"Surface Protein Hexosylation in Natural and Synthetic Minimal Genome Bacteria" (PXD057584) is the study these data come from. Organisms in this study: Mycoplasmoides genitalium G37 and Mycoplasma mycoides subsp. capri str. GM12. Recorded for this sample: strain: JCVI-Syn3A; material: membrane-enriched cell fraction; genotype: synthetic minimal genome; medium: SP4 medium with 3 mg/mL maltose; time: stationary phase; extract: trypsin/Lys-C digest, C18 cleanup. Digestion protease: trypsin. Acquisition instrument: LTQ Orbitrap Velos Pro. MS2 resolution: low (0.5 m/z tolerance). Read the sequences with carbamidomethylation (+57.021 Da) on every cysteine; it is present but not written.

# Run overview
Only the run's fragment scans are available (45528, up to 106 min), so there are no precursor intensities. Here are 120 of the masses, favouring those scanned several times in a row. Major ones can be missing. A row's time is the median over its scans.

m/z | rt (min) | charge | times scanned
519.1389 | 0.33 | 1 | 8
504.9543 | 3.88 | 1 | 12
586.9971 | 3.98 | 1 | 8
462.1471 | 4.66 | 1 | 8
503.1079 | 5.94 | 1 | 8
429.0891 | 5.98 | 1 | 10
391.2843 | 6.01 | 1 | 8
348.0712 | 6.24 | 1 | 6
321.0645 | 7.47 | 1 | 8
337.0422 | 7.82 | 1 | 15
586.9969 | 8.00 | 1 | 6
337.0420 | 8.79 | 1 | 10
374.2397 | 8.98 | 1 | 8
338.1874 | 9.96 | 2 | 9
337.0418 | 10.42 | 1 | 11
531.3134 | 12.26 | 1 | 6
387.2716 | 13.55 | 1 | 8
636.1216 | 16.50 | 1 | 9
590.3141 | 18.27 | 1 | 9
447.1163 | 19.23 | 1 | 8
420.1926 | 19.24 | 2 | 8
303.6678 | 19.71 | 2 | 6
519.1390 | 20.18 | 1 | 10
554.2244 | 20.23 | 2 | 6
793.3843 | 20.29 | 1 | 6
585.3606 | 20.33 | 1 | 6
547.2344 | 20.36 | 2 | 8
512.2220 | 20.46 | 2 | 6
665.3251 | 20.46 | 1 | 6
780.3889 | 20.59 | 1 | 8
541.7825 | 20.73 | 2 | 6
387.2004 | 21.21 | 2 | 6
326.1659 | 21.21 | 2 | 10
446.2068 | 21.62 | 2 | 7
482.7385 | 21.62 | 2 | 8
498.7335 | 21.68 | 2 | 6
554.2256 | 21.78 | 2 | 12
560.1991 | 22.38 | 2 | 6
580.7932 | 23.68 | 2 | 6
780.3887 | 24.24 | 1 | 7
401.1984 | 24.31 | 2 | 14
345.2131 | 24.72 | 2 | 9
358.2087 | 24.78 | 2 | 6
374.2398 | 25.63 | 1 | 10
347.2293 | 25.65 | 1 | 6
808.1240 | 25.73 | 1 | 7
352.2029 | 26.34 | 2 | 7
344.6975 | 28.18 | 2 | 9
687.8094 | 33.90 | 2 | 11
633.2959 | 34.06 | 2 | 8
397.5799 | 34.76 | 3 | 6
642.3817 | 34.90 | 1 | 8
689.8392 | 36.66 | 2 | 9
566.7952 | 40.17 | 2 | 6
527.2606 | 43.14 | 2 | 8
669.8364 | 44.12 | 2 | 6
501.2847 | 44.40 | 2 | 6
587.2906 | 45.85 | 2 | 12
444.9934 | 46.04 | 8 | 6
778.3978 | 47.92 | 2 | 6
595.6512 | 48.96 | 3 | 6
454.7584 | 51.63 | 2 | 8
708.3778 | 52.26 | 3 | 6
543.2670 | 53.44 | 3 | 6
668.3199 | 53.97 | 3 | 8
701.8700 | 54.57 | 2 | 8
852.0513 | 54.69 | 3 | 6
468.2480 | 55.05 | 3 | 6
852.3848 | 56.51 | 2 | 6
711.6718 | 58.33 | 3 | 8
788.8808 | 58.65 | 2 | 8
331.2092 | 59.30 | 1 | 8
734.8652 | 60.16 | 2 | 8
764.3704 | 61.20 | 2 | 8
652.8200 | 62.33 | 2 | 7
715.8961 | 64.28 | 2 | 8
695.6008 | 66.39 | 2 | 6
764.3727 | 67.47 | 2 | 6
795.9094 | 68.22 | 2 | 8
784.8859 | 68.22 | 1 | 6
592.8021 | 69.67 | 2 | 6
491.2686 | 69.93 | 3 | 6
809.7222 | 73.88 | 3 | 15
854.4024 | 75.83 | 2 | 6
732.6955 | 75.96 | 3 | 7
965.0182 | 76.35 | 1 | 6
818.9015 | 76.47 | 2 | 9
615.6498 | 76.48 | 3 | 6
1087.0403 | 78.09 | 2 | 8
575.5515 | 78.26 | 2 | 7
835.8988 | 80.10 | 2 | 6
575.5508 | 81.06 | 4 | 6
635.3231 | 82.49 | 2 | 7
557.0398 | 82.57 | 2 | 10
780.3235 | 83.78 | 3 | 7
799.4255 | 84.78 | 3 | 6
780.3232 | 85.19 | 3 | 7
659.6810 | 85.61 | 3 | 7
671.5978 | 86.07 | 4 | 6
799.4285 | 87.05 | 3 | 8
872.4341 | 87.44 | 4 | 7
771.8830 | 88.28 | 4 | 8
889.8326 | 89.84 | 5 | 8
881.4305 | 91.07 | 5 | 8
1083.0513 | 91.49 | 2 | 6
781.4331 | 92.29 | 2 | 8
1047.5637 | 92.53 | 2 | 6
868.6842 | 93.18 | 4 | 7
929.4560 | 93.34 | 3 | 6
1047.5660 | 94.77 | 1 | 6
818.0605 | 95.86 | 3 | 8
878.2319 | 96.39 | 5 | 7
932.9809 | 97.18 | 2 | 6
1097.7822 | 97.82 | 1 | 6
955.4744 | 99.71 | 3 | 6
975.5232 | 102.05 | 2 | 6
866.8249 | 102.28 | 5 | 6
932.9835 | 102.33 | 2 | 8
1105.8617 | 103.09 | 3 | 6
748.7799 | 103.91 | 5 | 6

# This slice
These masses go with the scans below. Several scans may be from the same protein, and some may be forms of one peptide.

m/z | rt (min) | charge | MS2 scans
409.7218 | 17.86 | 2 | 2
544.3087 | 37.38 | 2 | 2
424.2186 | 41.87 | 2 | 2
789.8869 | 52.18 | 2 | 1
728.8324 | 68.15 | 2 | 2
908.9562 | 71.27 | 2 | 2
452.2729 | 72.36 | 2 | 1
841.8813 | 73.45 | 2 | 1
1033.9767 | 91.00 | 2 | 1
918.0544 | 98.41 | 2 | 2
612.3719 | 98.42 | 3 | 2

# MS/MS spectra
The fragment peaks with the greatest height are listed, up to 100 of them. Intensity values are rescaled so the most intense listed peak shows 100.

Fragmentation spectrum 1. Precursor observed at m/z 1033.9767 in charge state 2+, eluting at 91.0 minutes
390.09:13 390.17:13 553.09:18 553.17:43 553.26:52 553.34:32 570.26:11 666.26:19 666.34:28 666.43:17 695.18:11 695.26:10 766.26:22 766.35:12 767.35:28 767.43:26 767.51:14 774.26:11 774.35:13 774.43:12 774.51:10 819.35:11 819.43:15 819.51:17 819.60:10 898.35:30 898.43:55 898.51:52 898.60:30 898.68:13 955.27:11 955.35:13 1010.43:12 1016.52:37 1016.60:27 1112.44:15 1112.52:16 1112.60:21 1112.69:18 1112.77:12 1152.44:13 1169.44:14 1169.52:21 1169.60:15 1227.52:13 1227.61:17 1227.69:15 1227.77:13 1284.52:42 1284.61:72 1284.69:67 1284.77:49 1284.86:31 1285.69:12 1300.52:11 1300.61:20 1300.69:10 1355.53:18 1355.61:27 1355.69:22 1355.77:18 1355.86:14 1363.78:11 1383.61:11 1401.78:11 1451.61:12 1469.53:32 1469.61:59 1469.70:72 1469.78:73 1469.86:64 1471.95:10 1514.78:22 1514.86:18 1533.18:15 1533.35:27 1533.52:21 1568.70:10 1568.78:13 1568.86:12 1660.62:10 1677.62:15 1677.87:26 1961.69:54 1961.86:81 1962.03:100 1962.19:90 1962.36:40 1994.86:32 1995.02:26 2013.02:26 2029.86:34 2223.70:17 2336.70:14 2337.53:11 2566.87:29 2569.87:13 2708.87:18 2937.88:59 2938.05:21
Marked peaks:
mz,ion
390.09,y3+ +TNR
553.26,y4+ +Y
666.34,y5+ +L
767.35,y6+ +T
898.43,y7+ +M
1112.60,y9+ +TI
1227.61,y10+ +D
1284.61,y11+ +G
1355.61,y12+ +A
1469.78,y13+ +N
1568.78,y14+ +V
955.35,b9+
1169.52,b11+ +TI
1300.61,b12+ +M
1401.78,b13+ +T
1514.78,b14+ +L
1677.87,b15+ +Y
1451.61,y13-H2O+
695.18,b6-NH3+
766.26,b7-NH3+
1152.44,b11-NH3+
1383.61,b13-H2O+
1660.62,b15-NH3+
570.26,a5+
Shortlist:
1) YGDYVNAGDTIMTLYTNR 0.99
Protein: Pyrimidine-nucleoside phosphorylase (pdp, A0AAE2EJP3, Mycoplasma mycoides)

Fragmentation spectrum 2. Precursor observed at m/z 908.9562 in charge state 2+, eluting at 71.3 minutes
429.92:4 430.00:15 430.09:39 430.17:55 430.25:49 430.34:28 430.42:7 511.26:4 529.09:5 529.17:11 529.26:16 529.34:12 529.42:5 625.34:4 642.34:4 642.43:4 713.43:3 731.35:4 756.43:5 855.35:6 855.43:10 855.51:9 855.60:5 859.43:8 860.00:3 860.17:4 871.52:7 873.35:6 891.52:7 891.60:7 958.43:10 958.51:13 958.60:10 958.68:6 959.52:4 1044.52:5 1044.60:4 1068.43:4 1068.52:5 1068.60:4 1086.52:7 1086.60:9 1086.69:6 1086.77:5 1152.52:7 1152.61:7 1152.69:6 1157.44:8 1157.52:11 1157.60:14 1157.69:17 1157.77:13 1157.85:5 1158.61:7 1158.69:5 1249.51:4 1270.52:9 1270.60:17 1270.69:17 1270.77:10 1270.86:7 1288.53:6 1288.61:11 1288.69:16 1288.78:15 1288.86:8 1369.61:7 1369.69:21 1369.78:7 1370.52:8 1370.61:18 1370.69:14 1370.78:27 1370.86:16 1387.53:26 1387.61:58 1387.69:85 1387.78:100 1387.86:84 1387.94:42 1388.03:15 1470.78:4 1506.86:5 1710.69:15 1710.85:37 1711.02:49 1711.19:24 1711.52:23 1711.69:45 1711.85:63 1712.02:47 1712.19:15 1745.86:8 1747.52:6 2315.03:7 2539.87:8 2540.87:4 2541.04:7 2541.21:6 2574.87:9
Marked peaks:
mz,ion
430.17,y4+
529.34,y5+ +V
756.43,y7+ +NI
871.52,y8+ +D
958.51,y9+ +S
1086.60,y10+ +Q
1157.69,y11+ +A
1270.69,y12+ +I
1470.78,y14+ +SI
731.35,b7+
859.43,b8+ +Q
1288.69,b12+
1387.78,b13+ +V
511.26,y5-H2O+
625.34,y6-NH3+
1068.52,y10-H2O+
713.43,b7-H2O+
1044.52,b10-NH3+
1369.69,b13-H2O+
1370.78,b13-NH3+
Shortlist:
1) TNMSIIAQSDNIVPADK 0.99
Protein: Pyrimidine-nucleoside phosphorylase (pdp, A0AAE2EJP3, Mycoplasma mycoides)

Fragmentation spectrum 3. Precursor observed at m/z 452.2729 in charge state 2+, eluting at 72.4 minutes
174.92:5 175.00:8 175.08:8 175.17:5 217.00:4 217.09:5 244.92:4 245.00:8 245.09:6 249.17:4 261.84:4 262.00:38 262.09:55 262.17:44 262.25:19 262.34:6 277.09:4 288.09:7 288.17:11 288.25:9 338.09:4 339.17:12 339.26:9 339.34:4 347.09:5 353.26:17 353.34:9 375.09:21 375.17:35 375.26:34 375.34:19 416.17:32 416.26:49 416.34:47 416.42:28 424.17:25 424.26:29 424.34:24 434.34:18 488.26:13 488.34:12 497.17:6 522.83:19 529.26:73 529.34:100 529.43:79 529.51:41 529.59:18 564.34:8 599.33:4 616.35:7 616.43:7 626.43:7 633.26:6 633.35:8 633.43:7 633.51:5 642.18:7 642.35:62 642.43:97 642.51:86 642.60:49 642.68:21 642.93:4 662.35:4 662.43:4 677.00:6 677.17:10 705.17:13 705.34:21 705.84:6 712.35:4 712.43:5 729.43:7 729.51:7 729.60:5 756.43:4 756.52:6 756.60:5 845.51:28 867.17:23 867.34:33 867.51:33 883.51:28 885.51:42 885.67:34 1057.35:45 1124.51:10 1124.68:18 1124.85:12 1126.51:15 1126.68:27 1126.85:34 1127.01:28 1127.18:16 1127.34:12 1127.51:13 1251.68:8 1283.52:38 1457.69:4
Marked peaks:
mz,ion
175.08,y1+ +R
288.17,y2+ +I
416.26,y3+ +Q
529.34,y4+ +I
642.43,y5+ +I
756.52,y6+ +N
262.09,b2+ +FN
375.17,b3+ +I
488.26,b4+ +I
616.43,b5+ +Q
729.43,b6+ +I
245.00,b2-NH3+
599.33,b5-NH3+
712.43,b6-NH3+
347.09,a3+
Shortlist:
1) FNIIQIR 0.90
Protein: TrkA-C domain protein (TS59_0835, A0AAE2EIB7, Mycoplasma mycoides)

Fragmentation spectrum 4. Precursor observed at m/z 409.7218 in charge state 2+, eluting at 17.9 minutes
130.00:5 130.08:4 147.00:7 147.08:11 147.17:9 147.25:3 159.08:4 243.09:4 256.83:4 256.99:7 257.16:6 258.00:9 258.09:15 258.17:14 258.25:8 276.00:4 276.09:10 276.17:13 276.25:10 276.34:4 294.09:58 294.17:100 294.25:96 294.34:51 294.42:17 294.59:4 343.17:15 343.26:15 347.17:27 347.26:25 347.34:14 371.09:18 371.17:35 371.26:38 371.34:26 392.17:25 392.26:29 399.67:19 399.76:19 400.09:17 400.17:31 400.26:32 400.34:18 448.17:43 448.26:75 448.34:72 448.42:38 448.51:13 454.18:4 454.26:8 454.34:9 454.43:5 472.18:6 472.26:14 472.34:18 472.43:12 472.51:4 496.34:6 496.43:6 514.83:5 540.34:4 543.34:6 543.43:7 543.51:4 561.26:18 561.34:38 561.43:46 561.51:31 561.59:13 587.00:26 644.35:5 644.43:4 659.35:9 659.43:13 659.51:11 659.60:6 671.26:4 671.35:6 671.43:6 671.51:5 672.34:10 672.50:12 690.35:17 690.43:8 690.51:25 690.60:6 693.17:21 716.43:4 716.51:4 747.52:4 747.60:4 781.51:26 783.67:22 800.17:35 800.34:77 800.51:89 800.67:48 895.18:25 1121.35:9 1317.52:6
Marked peaks:
mz,ion
276.17,y2+ +TR
347.17,y3+ +A
448.26,y4+ +T
561.43,y5+ +I
690.51,y6+ +E
747.60,y7+ +G
258.09,b3+ +AGE
371.26,b4+ +I
472.34,b5+ +T
644.35,b7+ +AT
672.50,y6-H2O+
454.34,b5-H2O+
343.26,a4+
400.26,precursor-H2O++
Shortlist:
1) AGEITATR 0.90
Protein: TrkA-C domain protein (TS59_0835, A0AAE2EIB7, Mycoplasma mycoides)

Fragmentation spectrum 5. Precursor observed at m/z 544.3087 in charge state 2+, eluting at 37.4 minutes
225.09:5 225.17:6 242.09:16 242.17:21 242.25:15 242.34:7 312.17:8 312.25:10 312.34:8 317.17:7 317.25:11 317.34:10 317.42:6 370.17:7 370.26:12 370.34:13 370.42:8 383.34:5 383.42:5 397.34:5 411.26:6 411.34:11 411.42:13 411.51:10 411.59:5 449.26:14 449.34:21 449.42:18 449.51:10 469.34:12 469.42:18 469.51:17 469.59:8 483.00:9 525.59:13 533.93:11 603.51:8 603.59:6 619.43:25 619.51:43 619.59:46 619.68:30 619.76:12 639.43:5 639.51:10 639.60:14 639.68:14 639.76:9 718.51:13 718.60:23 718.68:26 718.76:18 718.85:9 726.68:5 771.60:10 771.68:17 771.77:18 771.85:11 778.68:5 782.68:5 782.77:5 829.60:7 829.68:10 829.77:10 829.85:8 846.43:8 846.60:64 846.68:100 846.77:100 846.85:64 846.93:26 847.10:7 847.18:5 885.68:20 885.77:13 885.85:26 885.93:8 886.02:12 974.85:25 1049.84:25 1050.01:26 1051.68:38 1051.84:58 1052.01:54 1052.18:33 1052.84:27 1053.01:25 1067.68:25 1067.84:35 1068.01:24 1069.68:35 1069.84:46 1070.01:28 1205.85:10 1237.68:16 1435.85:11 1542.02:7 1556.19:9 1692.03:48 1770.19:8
Marked peaks:
mz,ion
449.34,y4+
619.59,y6+ +GL
718.68,y7+ +V
846.77,y8+ +Q
974.85,y9+ +Q
242.17,b2+ +IQ
370.34,b3+ +Q
469.42,b4+ +V
639.60,b6+ +GL
726.68,b7+ +S
829.77,y8-NH3+
Shortlist:
1) IQQVGLSTNK 0.70
Protein: TrkA-C domain protein (TS59_0835, A0AAE2EIB7, Mycoplasma mycoides), if the peptide is right

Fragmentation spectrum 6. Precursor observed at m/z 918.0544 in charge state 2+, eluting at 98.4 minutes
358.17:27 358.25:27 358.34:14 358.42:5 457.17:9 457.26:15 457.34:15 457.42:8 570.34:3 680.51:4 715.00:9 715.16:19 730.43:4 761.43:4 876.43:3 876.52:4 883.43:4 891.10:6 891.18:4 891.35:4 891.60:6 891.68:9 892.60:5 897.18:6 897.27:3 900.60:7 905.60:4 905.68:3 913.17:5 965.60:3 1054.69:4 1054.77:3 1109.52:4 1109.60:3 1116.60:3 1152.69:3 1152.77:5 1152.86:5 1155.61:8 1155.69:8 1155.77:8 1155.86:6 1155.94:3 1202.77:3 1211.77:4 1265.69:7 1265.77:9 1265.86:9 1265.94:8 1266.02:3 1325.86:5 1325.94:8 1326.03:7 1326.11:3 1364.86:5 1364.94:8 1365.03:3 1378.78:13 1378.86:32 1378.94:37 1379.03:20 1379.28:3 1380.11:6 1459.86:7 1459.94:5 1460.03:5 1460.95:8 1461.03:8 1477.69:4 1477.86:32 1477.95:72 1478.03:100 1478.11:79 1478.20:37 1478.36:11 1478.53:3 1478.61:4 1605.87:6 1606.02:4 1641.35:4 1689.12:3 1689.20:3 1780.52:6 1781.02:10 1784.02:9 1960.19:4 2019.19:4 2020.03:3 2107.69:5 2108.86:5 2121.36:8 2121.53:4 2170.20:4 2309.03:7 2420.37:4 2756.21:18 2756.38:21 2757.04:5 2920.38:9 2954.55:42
Marked peaks:
mz,ion
358.17,y3+ +PNK
457.26,y4+ +V
570.34,y5+ +I
1054.69,y9+
1155.61,y10+ +T
1325.94,y12+ +GL
680.51,b7+
1152.86,b11+
1265.77,b12+ +I
1378.94,b13+ +I
1478.03,b14+ +V
1689.12,b16+ +PN
1605.87,y15-NH3+
1459.86,b14-H2O+
1460.95,b14-NH3+
Shortlist:
1) VLLALGLTENQIIVPNK 0.90
Protein: TrkA-C domain protein (TS59_0835, A0AAE2EIB7, Mycoplasma mycoides)

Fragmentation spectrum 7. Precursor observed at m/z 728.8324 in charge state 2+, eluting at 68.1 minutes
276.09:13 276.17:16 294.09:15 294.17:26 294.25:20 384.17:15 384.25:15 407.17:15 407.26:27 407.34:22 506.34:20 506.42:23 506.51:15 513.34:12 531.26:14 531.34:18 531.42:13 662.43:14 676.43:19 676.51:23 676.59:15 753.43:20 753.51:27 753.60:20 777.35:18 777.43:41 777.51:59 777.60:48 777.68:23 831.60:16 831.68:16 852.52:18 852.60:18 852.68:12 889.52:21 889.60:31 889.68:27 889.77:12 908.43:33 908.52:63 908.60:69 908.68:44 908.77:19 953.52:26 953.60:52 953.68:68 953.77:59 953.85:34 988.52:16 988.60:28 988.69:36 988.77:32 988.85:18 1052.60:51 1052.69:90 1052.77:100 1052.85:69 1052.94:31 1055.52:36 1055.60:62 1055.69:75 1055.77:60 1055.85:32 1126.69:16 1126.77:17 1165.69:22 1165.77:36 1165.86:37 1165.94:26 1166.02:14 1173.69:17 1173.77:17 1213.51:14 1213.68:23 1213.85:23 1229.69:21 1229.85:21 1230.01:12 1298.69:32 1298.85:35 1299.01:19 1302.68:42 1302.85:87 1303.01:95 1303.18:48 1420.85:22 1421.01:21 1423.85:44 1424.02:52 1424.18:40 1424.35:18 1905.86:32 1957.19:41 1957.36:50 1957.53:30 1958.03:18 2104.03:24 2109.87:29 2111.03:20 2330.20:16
Marked peaks:
mz,ion
676.51,y6+
777.51,y7+ +T
908.60,y8+ +M
1055.69,y9+ +F
1126.77,y10+ +A
1298.85,y12+ +N(+0.98)G
1165.69,y11-H2O+
384.25,b5-H2O+
531.34,b6-H2O+
662.43,b7-H2O+
753.51,a8+
Shortlist:
1) TGN(+0.98)GAFMTTIEDAK 0.70
Protein: Pyrimidine-nucleoside phosphorylase (pdp, A0AAE2EJP3, Mycoplasma mycoides), if the peptide is right

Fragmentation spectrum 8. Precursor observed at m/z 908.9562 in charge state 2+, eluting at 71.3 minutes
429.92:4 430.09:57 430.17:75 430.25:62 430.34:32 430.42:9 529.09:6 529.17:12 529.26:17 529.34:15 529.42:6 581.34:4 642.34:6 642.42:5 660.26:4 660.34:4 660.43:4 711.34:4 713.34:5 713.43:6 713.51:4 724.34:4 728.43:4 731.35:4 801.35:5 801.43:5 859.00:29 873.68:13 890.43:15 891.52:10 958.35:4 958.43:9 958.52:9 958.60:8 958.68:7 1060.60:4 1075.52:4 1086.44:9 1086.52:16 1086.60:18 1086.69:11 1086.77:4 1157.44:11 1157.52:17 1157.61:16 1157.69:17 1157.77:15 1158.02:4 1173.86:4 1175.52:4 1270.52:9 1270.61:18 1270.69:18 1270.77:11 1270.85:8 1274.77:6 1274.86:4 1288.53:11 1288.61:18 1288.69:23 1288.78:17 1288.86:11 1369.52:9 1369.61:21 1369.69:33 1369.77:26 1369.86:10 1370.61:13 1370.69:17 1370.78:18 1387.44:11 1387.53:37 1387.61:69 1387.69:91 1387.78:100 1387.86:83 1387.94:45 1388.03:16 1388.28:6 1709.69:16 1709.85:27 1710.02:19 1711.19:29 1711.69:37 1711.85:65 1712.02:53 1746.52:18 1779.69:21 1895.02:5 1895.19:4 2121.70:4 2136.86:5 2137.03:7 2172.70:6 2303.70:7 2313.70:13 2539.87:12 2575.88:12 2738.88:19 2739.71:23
The same precursor as scan 2 and at about the same time. Recurring here: that scan's b12+, b13+, y4+, y5+, y9+, y10+, y11+ and y12+.
Marked peaks:
mz,ion
430.17,y4+
529.34,y5+ +V
958.52,y9+
1086.60,y10+ +Q
1157.69,y11+ +A
1270.69,y12+ +I
801.43,y15++ +MSI
660.43,b6+
731.35,b7+ +A
1175.52,b11+
1288.69,b12+ +I
1387.78,b13+ +V
713.43,b7-H2O+
1369.69,b13-H2O+
Shortlist:
1) TNMSIIAQSDNIVPADK 0.99
Protein: Pyrimidine-nucleoside phosphorylase (pdp, A0AAE2EJP3, Mycoplasma mycoides)

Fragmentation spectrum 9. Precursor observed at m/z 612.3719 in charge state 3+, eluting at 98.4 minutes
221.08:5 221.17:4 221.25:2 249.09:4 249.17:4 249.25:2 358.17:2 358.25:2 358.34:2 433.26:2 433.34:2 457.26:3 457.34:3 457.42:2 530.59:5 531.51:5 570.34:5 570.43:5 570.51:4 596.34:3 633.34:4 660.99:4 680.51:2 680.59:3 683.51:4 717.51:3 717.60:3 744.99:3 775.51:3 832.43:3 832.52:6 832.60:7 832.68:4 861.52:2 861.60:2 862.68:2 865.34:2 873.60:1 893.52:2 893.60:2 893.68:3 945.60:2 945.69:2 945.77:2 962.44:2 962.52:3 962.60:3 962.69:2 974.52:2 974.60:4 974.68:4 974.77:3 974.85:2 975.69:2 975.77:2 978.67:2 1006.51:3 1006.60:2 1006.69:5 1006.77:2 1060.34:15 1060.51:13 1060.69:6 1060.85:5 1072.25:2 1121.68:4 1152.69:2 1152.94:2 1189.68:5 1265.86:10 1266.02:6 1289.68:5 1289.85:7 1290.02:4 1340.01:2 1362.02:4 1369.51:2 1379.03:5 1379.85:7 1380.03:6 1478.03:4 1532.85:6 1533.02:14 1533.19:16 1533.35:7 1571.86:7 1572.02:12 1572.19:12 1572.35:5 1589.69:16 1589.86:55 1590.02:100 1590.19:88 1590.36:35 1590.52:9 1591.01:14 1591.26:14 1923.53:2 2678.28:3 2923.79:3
The same neutral mass as scan 6, in a different charge state and at about the same time. Shared peaks include that scan's b7+, b11+, b12+, b13+, b14+, y3+, y4+ and y5+.
Marked peaks:
mz,ion
358.25,y3+ +PNK
457.34,y4+ +V
570.43,y5+ +I
683.51,y6+ +I
680.59,b7+
1152.69,b11+
1265.86,b12+ +I
633.34,b12++
1379.03,b13+ +I
1478.03,b14+ +V
1006.69,b10-H2O+
Shortlist:
1) VLLALGLTENQIIVPNK 0.90
Protein: TrkA-C domain protein (TS59_0835, A0AAE2EIB7, Mycoplasma mycoides)

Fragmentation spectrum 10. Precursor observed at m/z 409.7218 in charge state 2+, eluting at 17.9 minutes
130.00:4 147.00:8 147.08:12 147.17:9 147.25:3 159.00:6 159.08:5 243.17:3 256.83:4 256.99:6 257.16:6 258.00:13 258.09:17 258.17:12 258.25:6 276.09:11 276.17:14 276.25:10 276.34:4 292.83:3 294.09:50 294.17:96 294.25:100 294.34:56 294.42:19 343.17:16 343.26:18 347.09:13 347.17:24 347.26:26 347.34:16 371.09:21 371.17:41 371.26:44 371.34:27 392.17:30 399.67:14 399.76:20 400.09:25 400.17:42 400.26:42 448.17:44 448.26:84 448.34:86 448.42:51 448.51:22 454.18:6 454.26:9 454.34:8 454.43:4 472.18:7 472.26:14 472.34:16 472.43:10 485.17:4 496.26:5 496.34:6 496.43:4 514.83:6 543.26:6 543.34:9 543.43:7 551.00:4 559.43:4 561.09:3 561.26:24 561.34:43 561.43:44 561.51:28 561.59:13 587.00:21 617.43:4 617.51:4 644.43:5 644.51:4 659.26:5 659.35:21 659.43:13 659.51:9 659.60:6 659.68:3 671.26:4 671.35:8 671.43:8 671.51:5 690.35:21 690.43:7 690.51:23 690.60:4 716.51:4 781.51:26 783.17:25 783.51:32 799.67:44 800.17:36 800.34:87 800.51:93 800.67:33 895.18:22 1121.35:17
The same precursor as scan 4 and at about the same time. The peaks in common include scan 4's b4+, b5+, b7+, y2+, y3+, y4+, y5+ and y6+.
Marked peaks:
mz,ion
276.17,y2+ +TR
347.26,y3+ +A
448.34,y4+ +T
561.43,y5+ +I
690.51,y6+ +E
258.09,b3+ +AGE
371.26,b4+ +I
472.34,b5+ +T
543.34,b6+ +A
644.43,b7+ +T
454.26,b5-H2O+
400.26,precursor-H2O++
Shortlist:
1) AGEITATR 0.90
Protein: TrkA-C domain protein (TS59_0835, A0AAE2EIB7, Mycoplasma mycoides)

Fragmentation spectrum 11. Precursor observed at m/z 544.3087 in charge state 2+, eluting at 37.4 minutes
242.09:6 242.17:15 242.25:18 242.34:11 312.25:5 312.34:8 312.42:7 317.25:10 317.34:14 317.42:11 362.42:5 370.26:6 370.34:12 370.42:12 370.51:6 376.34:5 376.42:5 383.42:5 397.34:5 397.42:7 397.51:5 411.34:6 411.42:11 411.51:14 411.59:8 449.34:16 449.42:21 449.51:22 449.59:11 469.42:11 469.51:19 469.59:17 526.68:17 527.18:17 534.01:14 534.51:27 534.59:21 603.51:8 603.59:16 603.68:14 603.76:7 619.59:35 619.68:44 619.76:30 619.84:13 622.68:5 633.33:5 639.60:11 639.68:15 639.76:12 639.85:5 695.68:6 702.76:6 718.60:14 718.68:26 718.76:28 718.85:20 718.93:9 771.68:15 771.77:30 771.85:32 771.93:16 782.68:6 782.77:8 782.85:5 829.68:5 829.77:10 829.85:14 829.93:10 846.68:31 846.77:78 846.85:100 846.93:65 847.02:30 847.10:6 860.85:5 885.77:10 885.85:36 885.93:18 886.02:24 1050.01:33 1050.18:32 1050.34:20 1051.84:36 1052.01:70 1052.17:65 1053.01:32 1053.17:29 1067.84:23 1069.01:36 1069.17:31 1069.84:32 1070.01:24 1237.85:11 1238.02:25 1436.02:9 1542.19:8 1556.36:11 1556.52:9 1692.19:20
Marked peaks:
mz,ion
362.42,y3+ +TNK
449.51,y4+ +S
619.68,y6+ +GL
718.76,y7+ +V
846.85,y8+ +Q
242.25,b2+ +IQ
370.42,b3+ +Q
469.51,b4+ +V
526.68,b5+ +G
639.68,b6+ +L
829.77,y8-NH3+
622.68,b6-NH3+
Shortlist:
1) IQQVGLSTNK 0.60
Protein: TrkA-C domain protein (TS59_0835, A0AAE2EIB7, Mycoplasma mycoides), if the peptide is right

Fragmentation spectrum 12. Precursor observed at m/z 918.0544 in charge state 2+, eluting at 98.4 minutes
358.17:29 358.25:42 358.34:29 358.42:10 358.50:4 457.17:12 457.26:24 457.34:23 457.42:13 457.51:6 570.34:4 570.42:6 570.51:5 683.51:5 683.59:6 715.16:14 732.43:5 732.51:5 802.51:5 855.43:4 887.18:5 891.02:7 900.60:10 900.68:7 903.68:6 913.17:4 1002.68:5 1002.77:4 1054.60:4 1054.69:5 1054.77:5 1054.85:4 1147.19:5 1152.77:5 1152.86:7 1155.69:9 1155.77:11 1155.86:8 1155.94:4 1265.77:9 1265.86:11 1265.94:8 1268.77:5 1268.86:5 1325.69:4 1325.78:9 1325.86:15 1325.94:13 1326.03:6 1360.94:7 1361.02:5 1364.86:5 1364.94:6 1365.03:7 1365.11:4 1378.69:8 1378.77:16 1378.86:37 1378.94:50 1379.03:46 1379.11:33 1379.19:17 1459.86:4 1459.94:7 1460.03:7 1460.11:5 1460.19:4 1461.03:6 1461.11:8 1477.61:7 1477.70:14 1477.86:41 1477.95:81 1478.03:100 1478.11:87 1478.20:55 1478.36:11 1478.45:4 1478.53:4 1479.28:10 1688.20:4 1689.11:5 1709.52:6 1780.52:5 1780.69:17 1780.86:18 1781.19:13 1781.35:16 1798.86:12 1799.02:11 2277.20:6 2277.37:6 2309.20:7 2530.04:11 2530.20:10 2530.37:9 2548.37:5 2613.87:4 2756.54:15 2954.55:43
Same precursor as scan 6 and at about the same time. Recurring here: that scan's b14+, b16+, y3+, y4+, y5+, y9+, y10+ and y12+.
Marked peaks:
mz,ion
358.25,y3+ +PNK
457.26,y4+ +V
570.42,y5+ +I
683.59,y6+ +I
1054.77,y9+ +ENQ
1155.77,y10+ +T
1268.77,y11+ +L
1325.86,y12+ +G
1152.86,b11+
1265.86,b12+ +I
1378.94,b13+ +I
1478.03,b14+ +V
1689.11,b16+ +PN
1360.94,b13-H2O+
1460.03,b14-H2O+
1461.11,b14-NH3+
Shortlist:
1) VLLALGLTENQIIVPNK 0.90
Protein: TrkA-C domain protein (TS59_0835, A0AAE2EIB7, Mycoplasma mycoides)

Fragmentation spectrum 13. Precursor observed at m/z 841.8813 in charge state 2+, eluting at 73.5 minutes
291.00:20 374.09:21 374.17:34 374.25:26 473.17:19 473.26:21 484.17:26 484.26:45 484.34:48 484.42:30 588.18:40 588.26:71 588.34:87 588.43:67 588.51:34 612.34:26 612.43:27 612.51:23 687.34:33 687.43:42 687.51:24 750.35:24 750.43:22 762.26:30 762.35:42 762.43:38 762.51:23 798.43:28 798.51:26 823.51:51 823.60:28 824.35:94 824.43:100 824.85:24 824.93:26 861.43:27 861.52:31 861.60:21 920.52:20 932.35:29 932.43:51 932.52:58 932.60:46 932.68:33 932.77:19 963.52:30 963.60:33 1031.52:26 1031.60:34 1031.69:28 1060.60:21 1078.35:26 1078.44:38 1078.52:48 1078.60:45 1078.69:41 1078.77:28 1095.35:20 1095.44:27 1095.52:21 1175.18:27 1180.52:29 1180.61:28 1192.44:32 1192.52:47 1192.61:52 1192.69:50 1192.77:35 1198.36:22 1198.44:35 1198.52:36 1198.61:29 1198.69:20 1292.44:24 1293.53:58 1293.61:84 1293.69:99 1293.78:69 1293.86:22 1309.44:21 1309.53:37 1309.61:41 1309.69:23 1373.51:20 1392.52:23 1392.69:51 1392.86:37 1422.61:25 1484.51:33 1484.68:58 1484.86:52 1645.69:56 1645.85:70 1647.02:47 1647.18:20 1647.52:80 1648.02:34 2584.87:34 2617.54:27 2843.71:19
Marked peaks: nothing assigned
Shortlist: no reliable match

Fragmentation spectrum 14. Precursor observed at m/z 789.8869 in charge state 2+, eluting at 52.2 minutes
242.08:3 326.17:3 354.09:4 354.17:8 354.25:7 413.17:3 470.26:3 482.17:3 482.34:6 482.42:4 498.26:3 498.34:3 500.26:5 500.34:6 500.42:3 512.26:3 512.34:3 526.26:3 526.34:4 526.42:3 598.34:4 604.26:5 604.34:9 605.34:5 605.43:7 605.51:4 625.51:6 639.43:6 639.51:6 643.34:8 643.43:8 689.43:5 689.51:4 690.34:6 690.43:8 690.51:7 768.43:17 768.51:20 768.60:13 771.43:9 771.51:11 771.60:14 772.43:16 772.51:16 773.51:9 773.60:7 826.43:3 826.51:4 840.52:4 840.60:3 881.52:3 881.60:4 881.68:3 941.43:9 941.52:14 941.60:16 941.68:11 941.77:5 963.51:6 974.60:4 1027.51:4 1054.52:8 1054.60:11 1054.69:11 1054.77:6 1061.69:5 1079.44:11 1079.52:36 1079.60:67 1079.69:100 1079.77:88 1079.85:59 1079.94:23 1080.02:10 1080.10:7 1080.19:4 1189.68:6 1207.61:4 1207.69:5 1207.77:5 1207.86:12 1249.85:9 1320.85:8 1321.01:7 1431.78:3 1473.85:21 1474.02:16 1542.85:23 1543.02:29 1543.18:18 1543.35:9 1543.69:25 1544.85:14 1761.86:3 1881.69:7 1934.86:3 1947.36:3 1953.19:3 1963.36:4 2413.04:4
Marked peaks:
mz,ion
768.51,y6+
881.60,y7+ +L
1079.69,y9+ +PT
1207.86,y10+ +Q
604.34,y10++
1320.85,y11+ +I
500.34,b4+
974.60,b8+
1061.69,y9-H2O+
1189.68,y10-H2O+
1431.78,y12-H2O+
354.17,b3-H2O+
482.34,b4-H2O+
Shortlist:
1) EEIQPTLYNDTQK 0.90
Protein: Uncharacterized protein (TS59_0597, A0AAE2JT33, Mycoplasma mycoides)

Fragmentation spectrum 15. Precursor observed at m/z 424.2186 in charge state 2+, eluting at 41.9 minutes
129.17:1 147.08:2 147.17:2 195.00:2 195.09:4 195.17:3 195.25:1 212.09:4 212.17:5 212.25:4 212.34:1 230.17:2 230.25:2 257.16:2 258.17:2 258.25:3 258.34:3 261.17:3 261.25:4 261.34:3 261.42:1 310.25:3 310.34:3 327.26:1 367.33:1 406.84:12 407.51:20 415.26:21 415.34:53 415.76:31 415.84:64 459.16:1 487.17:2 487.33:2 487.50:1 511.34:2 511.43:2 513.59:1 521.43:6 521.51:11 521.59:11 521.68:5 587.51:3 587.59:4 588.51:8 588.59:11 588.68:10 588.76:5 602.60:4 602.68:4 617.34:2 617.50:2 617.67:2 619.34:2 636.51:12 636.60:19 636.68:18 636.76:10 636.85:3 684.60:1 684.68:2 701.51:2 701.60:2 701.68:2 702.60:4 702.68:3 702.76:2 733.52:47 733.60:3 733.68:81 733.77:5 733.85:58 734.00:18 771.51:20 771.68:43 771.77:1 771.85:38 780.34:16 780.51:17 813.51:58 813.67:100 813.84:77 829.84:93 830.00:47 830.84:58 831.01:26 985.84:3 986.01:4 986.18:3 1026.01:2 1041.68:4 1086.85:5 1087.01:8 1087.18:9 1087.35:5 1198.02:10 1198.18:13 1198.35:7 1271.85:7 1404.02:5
Marked peaks:
mz,ion
147.17,y1+ +K
261.34,y2+ +N
521.51,y4+ +LF
636.60,y5+ +D
733.68,y6+ +P
212.17,b2+ +NP
587.59,b5+ +DLF
701.60,b6+ +N
195.17,b2-NH3+
310.25,b3-NH3+
415.34,precursor-H2O++
Shortlist:
1) NPDLFNK 0.45
Protein: TrkA-C domain protein (TS59_0835, A0AAE2EIB7, Mycoplasma mycoides), if the peptide is right

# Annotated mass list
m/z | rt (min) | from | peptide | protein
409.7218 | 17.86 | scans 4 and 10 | AGEITATR | TrkA-C domain protein (A0AAE2EIB7)
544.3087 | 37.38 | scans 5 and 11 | IQQVGLSTNK (uncertain) | TrkA-C domain protein (A0AAE2EIB7), if the peptide is right
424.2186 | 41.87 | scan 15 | NPDLFNK (only a guess) | TrkA-C domain protein (A0AAE2EIB7), if the peptide is right
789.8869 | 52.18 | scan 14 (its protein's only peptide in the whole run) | EEIQPTLYNDTQK | Uncharacterized protein (A0AAE2JT33) (rests on one peptide)
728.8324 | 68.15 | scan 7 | TGN(+0.98)GAFMTTIEDAK (uncertain) | pdp, if the peptide is right
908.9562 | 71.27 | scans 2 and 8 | TNMSIIAQSDNIVPADK | pdp
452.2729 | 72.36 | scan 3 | FNIIQIR | TrkA-C domain protein (A0AAE2EIB7)
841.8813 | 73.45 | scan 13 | unassigned | -
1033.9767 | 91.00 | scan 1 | YGDYVNAGDTIMTLYTNR | pdp
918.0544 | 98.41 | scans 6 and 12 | VLLALGLTENQIIVPNK | TrkA-C domain protein (A0AAE2EIB7)
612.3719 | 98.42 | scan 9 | VLLALGLTENQIIVPNK | TrkA-C domain protein (A0AAE2EIB7)

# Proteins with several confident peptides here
- Scans 1, 2 and 8: 2 peptides of Pyrimidine-nucleoside phosphorylase (pdp, A0AAE2EJP3, Mycoplasma mycoides). These scans cover residues 147-163 and 385-402 of its 437 residues. Scan 7 may belong here too.
- Scans 3, 4, 6, 9, 10 and 12: 3 peptides of TrkA-C domain protein (TS59_0835, A0AAE2EIB7, Mycoplasma mycoides). These scans cover residues 112-128, 130-137 and 183-189 of its 241 residues. Scans 5, 11 and 15 may belong here too.